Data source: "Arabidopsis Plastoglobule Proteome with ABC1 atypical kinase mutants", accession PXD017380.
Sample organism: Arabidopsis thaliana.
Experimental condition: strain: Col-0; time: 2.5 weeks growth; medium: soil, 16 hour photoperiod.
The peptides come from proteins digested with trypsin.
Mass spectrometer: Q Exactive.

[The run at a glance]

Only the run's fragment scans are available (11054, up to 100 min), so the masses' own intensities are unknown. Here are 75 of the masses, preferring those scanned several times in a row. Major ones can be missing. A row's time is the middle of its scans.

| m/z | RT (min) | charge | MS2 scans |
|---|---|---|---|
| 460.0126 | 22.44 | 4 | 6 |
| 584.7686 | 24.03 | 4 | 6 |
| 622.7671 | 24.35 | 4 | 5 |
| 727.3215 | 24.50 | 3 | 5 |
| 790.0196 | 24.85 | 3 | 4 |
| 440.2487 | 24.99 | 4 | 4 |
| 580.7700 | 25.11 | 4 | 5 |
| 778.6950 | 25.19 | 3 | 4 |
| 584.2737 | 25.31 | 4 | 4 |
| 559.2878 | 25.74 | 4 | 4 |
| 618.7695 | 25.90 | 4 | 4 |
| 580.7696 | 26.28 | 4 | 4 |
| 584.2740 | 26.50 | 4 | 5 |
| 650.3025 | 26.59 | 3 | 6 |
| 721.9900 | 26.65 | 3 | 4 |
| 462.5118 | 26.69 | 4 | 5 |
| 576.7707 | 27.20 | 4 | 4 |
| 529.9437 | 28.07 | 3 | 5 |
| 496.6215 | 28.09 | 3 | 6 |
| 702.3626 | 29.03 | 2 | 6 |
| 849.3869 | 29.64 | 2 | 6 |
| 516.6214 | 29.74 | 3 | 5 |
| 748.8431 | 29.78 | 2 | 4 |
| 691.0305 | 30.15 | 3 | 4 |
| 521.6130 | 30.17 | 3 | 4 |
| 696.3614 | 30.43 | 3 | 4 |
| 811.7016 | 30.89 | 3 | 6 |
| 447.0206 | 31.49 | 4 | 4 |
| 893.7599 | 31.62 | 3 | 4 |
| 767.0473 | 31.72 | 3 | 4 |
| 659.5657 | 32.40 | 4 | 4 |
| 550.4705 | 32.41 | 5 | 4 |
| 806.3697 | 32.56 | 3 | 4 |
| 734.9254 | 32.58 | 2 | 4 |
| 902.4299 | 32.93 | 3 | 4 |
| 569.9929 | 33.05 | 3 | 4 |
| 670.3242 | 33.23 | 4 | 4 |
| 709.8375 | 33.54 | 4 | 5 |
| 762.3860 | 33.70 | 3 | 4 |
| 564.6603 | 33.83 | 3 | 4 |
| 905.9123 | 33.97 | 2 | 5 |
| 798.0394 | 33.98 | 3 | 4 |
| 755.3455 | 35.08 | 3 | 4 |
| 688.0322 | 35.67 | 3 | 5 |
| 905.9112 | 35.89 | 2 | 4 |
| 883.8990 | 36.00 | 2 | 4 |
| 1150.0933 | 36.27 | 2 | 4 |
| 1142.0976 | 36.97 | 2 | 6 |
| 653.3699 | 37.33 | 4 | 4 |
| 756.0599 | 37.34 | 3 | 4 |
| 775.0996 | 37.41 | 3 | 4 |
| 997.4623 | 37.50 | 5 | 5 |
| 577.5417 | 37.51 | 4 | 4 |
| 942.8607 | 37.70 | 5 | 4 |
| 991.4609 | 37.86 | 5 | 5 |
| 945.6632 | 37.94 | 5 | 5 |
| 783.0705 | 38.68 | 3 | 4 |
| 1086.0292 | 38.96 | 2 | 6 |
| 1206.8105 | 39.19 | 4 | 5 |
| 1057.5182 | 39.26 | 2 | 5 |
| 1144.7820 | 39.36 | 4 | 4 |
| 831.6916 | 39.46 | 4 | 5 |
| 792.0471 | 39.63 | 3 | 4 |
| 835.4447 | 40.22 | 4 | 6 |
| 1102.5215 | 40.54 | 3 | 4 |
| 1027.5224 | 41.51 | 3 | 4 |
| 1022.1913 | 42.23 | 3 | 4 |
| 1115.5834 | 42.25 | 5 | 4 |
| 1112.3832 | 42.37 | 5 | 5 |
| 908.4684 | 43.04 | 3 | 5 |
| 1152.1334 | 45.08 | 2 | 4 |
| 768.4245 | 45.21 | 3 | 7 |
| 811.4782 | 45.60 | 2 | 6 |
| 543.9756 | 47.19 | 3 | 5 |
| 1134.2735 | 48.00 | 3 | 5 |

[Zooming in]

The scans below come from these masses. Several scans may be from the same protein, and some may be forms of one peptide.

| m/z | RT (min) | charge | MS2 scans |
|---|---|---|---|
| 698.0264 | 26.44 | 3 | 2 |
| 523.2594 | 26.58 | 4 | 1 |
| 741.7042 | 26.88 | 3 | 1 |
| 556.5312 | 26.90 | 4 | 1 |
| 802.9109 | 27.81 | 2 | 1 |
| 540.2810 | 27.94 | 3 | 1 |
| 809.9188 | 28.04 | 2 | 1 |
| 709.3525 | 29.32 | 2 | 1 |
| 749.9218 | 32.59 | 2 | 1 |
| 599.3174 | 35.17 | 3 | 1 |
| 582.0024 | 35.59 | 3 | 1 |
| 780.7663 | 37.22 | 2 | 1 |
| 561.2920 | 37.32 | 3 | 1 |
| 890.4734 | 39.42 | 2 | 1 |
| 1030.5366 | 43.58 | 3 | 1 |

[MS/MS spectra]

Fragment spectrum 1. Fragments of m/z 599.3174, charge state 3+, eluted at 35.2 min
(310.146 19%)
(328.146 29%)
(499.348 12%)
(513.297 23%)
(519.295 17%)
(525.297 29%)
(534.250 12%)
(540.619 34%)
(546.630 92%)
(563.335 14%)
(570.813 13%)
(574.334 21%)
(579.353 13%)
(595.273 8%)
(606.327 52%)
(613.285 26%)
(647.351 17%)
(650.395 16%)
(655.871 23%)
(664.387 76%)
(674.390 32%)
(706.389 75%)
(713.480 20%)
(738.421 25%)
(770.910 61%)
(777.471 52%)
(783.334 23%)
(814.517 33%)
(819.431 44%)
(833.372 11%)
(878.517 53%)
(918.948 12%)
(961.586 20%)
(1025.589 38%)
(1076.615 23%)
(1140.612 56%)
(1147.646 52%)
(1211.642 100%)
Assigned peaks: y4 (563.335) | y5 (664.387) | y6 (777.471) | y7 (878.517) | y8 (1025.589) | y8^2 (513.297) | y9 (1140.612) | y9^2 (570.813) | y10 (1211.642) | y10^2 (606.327) | y11^2 (655.871) | y12^2 (706.389) | y13^2 (770.910) | y14^2 (819.431) | y14^3 (546.630) | y5-NH3 (647.351) | y7-CH4SO (814.517) | y8-CH4SO (961.586) | y9-CH4SO (1076.615) | y10-CH4SO (1147.646) | y10-CH4SO^2 (574.334) | y12-CH4SO^2 (674.390) | int(PETVAD) (613.285)
Shortlist:
* ASPETVADFTLTM[Oxidation]LKR (prob. 99%)
Source protein: Fructose-bisphosphate aldolase 3, chloroplastic (FBA3, Q9ZU52)

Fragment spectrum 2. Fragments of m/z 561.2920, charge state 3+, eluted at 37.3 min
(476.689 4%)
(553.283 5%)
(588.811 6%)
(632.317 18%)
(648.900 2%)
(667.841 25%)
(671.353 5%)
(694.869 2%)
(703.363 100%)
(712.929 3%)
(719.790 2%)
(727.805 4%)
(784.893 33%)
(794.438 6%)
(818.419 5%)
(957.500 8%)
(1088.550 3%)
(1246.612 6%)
Assigned peaks: y8^2 (553.283) | y9^2 (588.811) | y10^2 (632.317) | y11^2 (667.841) | y12^2 (703.363) | y13^2 (784.893) | y6-NH3 (794.438) | y7-NH3 (957.500) | y8-NH3 (1088.550) | y10-NH3 (1246.612)
Shortlist:
* LYAASAMYGYFLRR (prob. 90%)
Source protein: hypothetical protein (AT9943_LOCUS2717, A0A7G2E0N1)

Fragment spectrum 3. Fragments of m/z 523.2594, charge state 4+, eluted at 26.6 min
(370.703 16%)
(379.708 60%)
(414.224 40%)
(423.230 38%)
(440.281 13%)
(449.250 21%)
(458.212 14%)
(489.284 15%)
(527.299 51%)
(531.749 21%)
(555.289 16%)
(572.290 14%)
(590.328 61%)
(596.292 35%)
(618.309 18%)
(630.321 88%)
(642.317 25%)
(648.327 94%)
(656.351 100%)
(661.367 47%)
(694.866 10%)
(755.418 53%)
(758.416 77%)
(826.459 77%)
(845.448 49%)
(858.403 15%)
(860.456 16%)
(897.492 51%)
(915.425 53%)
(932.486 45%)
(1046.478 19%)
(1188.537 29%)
Assigned peaks: y3 (440.281) | y4 (527.299) | y5 (656.351) | y6 (755.418) | y7 (826.459) | y8 (897.492) | y8^2 (449.250) | y10^2 (572.290) | y15^3 (596.292) | y17^3 (648.327) | b9^2 (531.749)
Shortlist:
* FGVTREEQDMAAVESHKR (prob. 99%)
Source protein: 3-ketoacyl-CoA thiolase 5, peroxisomal (KAT5, Q570C8)

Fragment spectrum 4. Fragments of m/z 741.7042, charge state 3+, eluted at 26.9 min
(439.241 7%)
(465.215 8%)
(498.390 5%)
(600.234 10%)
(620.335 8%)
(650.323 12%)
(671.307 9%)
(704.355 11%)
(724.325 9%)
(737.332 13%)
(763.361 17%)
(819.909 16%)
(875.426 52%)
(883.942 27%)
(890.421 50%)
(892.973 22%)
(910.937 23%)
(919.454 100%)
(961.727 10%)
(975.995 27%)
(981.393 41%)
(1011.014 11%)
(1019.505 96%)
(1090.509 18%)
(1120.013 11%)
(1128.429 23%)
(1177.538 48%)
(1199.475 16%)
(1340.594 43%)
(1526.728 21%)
Assigned peaks: y6 (704.355) | y8 (890.421) | y10 (1090.509) | y11 (1177.538) | y12 (1340.594) | y14^2 (763.361) | y15^2 (819.909) | y16^2 (883.942) | y17^2 (919.454) | y18^2 (975.995) | y19^2 (1019.505) | y16-NH3^2 (875.426) | y17-NH3^2 (910.937) | y19-NH3^2 (1011.014)
Shortlist:
* ANSLAQLGKYSAEGENEDAKK (prob. 99%)
Source protein: Fructose-bisphosphate aldolase 3, chloroplastic (FBA3, Q9ZU52)
Further peaks fit a co-eluting peptide: GILAM[Oxidation]DESNATC[Carbamidomethyl]GK [z=2] - y4 (465.215) | y7 (737.332) | y9 (981.393) | y10 (1128.429) | y11 (1199.475)

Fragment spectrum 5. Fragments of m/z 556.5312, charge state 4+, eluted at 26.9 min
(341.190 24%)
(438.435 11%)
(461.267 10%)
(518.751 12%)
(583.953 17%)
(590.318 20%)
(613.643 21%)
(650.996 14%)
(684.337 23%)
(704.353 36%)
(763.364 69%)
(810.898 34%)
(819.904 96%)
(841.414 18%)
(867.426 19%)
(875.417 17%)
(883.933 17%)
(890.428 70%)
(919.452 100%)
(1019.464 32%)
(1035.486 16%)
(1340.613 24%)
The same neutral mass as scan 4, in a different charge state and at about the same time. Shared peaks include that scan's y6, y8, y12, y14^2, y15^2, y16^2 and y17^2.
Assigned peaks: y4 (461.267) | y5 (590.318) | y6 (704.353) | y8 (890.428) | y9 (1019.464) | y12 (1340.613) | y14^2 (763.364) | y15^2 (819.904) | y16^2 (883.933) | y17^2 (919.452) | y18^3 (650.996) | y15-H2O^2 (810.898) | y16-NH3^2 (875.417)
Shortlist:
* ANSLAQLGKYSAEGENEDAKK (prob. 99%)
Source protein: Fructose-bisphosphate aldolase 3, chloroplastic (FBA3, Q9ZU52)

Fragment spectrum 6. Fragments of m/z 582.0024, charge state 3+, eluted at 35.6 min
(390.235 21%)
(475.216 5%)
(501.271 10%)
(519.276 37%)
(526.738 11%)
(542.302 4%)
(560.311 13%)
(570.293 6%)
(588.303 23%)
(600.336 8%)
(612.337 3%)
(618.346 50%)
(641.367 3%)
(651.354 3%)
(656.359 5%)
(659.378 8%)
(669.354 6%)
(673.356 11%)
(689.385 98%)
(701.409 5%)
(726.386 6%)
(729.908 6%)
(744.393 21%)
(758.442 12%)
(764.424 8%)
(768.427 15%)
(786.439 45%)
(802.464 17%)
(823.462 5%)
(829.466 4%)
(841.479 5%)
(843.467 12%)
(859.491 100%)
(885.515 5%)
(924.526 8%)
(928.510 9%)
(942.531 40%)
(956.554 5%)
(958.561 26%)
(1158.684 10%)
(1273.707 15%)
Assigned peaks: y4 (390.235) | y5 (519.276) | y6 (618.346) | y7 (689.385) | y8 (802.464) | y9 (859.491) | y10 (958.561) | y12 (1158.684) | y13 (1273.707) | y14^2 (701.409) | y15^2 (729.908) | b7 (673.356) | b8 (786.439) | b9 (885.515) | b10 (942.531) | y5-H2O (501.271) | y6-H2O (600.336) | y9-H2O (841.479) | y16-H2O^2 (764.424) | b8-H2O (768.427) | b10-H2O (924.526) | a8 (758.442)
Shortlist:
* VVSGKDSLVGLAVEAATK (prob. 99%)
Source protein: Beta-ketoacyl-[acyl-carrier-protein] synthase III, chloroplastic (At1g62640, P49243)

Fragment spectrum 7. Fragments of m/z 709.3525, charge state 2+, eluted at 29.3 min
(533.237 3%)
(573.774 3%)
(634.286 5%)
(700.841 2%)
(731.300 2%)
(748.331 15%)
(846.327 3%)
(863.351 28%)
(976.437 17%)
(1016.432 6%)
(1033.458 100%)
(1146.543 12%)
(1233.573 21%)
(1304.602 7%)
Assigned peaks: y4 (533.237) | y5 (634.286) | y6 (748.331) | y7 (863.351) | y8 (976.437) | y9 (1033.458) | y10 (1146.543) | y10^2 (573.774) | y11 (1233.573) | y12 (1304.602) | y6-NH3 (731.300) | y7-NH3 (846.327) | y9-NH3 (1016.432) | precursor-NH3^2 (700.841)
Shortlist:
* LASIGLDNTEDNR (prob. 99%)
Source protein: Fructose-bisphosphate aldolase 3, chloroplastic (FBA3, Q9ZU52)

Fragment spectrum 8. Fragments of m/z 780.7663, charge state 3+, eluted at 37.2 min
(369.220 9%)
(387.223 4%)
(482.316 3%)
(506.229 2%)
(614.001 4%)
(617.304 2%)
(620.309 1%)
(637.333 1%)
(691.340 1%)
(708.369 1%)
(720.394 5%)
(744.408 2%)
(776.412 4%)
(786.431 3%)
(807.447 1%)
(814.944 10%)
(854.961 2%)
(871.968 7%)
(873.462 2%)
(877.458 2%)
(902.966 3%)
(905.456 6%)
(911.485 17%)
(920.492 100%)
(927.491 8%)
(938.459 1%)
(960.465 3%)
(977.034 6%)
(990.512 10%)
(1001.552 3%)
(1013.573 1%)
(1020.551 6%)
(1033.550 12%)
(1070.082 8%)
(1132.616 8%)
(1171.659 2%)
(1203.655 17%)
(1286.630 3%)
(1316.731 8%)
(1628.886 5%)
Assigned peaks: y7 (744.408) | y8 (873.462) | y9 (1001.552) | y11 (1171.659) | y18^2 (927.491) | y19^2 (977.034) | y20^2 (1020.551) | y21^2 (1070.082) | b4 (387.223) | b4-H2O (369.220)
Shortlist:
* TVVSVPC[Carbamidomethyl]GPSALAVKEAAWGLAR with an M+1 precursor (prob. 90%)
Source protein: Fructose-bisphosphate aldolase 3, chloroplastic (FBA3, Q9ZU52)

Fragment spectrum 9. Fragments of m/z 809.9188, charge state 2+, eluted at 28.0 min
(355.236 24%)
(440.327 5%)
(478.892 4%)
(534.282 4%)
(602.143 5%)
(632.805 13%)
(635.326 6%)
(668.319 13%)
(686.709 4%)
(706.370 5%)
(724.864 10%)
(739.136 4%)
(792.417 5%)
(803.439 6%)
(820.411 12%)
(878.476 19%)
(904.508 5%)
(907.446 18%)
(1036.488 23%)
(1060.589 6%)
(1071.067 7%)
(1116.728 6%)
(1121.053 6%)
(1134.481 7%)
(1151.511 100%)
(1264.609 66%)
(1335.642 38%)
Assigned peaks: y4 (534.282) | y5 (635.326) | y6 (706.370) | y7 (820.411) | y8 (907.446) | y9 (1036.488) | y10 (1151.511) | y11 (1264.609) | y11^2 (632.805) | y12 (1335.642) | y12^2 (668.319) | y13^2 (724.864) | b4 (355.236) | y10-NH3 (1134.481)
Shortlist:
* GILAIDESNATC[Carbamidomethyl]GK[Methyl]R (prob. 70%)
* GILAIDESNATC[Carbamidomethyl]GKR[Methyl] (prob. 15%)
Source protein: Fructose-bisphosphate aldolase 3, chloroplastic (FBA3, Q9ZU52)

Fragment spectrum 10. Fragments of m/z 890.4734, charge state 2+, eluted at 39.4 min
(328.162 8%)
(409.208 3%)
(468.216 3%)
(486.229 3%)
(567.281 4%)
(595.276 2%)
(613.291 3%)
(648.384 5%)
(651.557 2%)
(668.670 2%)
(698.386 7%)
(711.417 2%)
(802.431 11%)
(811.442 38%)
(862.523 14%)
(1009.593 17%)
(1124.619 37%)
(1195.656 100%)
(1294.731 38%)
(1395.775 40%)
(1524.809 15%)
Against scan 1, this peptide measures about 16.00 Da lighter. Shifted by that mass: scan 1's y5 to 648.384, y7 to 862.523, y8 to 1009.593, y9 to 1124.619, y10 to 1195.656.
Assigned peaks: y5 (648.384) | y7 (862.523) | y8 (1009.593) | y9 (1124.619) | y10 (1195.656) | y11 (1294.731) | y12 (1395.775) | y12^2 (698.386) | y13 (1524.809) | y14^2 (811.442) | b5 (486.229) | y14-H2O^2 (802.431) | b5-H2O (468.216) | b6-H2O (567.281) | int(PETVAD) (613.291)
Shortlist:
* ASPETVADFTLTMLKR (prob. 99%)
Source protein: Fructose-bisphosphate aldolase 3, chloroplastic (FBA3, Q9ZU52)

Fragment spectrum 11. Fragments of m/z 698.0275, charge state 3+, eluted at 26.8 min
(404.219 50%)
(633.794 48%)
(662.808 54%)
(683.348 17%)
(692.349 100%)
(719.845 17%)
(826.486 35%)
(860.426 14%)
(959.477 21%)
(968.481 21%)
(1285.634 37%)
Assigned peaks: y6^2 (404.219) | y10^2 (633.794) | y17^2 (968.481) | b8 (826.486) | b12 (1285.634) | b17^2 (959.477) | precursor-NH3^3 (692.349)
Shortlist:
* RLASIGLDNTEDNRQAYR (prob. 60%)
* something unlisted (prob. 40%)
Source protein: Fructose-bisphosphate aldolase 3, chloroplastic (FBA3, Q9ZU52), if the peptide is right

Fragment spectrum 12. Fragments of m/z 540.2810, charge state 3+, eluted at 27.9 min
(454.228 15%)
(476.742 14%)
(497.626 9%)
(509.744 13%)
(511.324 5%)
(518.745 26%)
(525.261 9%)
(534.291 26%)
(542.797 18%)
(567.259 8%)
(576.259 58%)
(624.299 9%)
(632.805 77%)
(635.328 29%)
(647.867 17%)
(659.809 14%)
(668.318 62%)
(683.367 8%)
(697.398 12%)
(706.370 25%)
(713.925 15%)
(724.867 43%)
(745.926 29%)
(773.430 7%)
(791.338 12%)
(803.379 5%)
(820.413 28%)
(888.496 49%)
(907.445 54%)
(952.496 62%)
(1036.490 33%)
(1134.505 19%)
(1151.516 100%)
Assigned peaks: y4 (534.291) | y5 (635.328) | y6 (706.370) | y7 (820.413) | y8 (907.445) | y8^2 (454.228) | y9 (1036.490) | y9^2 (518.745) | y10 (1151.516) | y10^2 (576.259) | y11^2 (632.805) | y12^2 (668.318) | y13^2 (724.867) | y7-NH3 (803.379) | y9-H2O^2 (509.744) | y10-NH3 (1134.505) | y10-H2O^2 (567.259) | y11-NH3^2 (624.299) | y12-NH3^2 (659.809)
Shortlist:
* GILAIDESNATC[Carbamidomethyl]GK[Methyl]R (prob. 70%)
* GILAIDESNATC[Carbamidomethyl]GKR[Methyl] (prob. 15%)
Source protein: Fructose-bisphosphate aldolase 3, chloroplastic (FBA3, Q9ZU52)

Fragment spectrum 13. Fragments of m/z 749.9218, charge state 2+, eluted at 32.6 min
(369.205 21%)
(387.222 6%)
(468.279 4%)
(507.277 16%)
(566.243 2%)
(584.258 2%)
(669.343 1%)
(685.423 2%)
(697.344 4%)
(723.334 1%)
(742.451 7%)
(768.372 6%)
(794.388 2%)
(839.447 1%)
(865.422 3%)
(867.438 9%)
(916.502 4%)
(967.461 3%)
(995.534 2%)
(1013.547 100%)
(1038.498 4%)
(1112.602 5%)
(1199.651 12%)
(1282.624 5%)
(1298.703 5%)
Assigned peaks: y7 (685.423) | y8 (742.451) | y9 (916.502) | y10 (1013.547) | y10^2 (507.277) | y11 (1112.602) | y12 (1199.651) | y13 (1298.703) | b4 (387.222) | y10-H2O (995.534) | b5-H2O (468.279)
Shortlist:
* TVVSVPC[Propionamide]GPSALAVK (prob. 90%)
Source protein: Fructose-bisphosphate aldolase 3, chloroplastic (FBA3, Q9ZU52)

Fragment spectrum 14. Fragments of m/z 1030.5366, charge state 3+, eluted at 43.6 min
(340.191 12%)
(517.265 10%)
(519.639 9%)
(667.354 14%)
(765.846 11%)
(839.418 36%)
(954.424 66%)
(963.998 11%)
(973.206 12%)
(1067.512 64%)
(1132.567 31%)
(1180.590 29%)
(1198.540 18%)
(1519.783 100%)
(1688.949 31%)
Assigned peaks: y5 (667.354) | y8 (954.424) | y9 (1067.512) | y10 (1180.590) | y13 (1519.783) | b11 (1132.567)
Shortlist:
* YAAISQDNGLVPIVEPEILLDGDH[Oxidation]PIER (prob. 25%)
* YAAISQDNGLVPIVEPEILLDGDHP[Oxidation]IER (prob. 15%)
* something unlisted (prob. 60%)
Source protein: Fructose-bisphosphate aldolase 3, chloroplastic (FBA3, Q9ZU52), if the peptide is right

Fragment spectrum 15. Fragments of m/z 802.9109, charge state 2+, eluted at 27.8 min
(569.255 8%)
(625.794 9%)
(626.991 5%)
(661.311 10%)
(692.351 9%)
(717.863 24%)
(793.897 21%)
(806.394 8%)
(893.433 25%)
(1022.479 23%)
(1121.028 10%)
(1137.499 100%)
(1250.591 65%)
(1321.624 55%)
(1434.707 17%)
Assigned peaks: y6 (692.351) | y7 (806.394) | y8 (893.433) | y9 (1022.479) | y10 (1137.499) | y10^2 (569.255) | y11 (1250.591) | y11^2 (625.794) | y12 (1321.624) | y12^2 (661.311) | y13 (1434.707) | y13^2 (717.863) | precursor-H2O^2 (793.897)
Shortlist:
* GILAIDESNATC[Carbamidomethyl]GKR (prob. 99%)
Source protein: Fructose-bisphosphate aldolase 3, chloroplastic (FBA3, Q9ZU52)

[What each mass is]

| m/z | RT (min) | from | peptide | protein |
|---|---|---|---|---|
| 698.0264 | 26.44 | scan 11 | RLASIGLDNTEDNRQAYR (uncertain) | FBA3, if the peptide is right |
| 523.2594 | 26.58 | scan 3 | FGVTREEQDMAAVESHKR | KAT5 |
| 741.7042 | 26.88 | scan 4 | ANSLAQLGKYSAEGENEDAKK | FBA3 |
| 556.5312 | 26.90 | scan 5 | ANSLAQLGKYSAEGENEDAKK | FBA3 |
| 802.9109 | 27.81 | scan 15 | GILAIDESNATC[Carbamidomethyl]GKR | FBA3 |
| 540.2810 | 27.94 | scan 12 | GILAIDESNATC[Carbamidomethyl]GK[Methyl]R (site uncertain) | FBA3 |
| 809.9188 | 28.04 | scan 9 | GILAIDESNATC[Carbamidomethyl]GK[Methyl]R (site uncertain) | FBA3 |
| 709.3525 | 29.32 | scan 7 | LASIGLDNTEDNR | FBA3 |
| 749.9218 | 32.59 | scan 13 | TVVSVPC[Propionamide]GPSALAVK | FBA3 |
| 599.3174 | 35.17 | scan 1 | ASPETVADFTLTM[Oxidation]LKR | FBA3 |
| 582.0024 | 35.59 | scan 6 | VVSGKDSLVGLAVEAATK | At1g62640 |
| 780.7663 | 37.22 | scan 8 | TVVSVPC[Carbamidomethyl]GPSALAVKEAAWGLAR with an M+1 precursor | FBA3 |
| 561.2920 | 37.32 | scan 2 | LYAASAMYGYFLRR | hypothetical protein (A0A7G2E0N1) |
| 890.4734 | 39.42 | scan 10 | ASPETVADFTLTMLKR | FBA3 |
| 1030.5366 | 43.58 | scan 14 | YAAISQDNGLVPIVEPEILLDGDH[Oxidation]PIER (only a guess) | FBA3, if the peptide is right |

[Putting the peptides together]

- Scans 1, 4, 5, 7, 8, 9, 10, 12, 13 and 15: 6 peptides of Fructose-bisphosphate aldolase 3, chloroplastic (FBA3, Q9ZU52). These scans cover residues 61-88, 181-203, 274-289 and 362-382 of its 391 residues. Scans 11 and 14 may belong here too.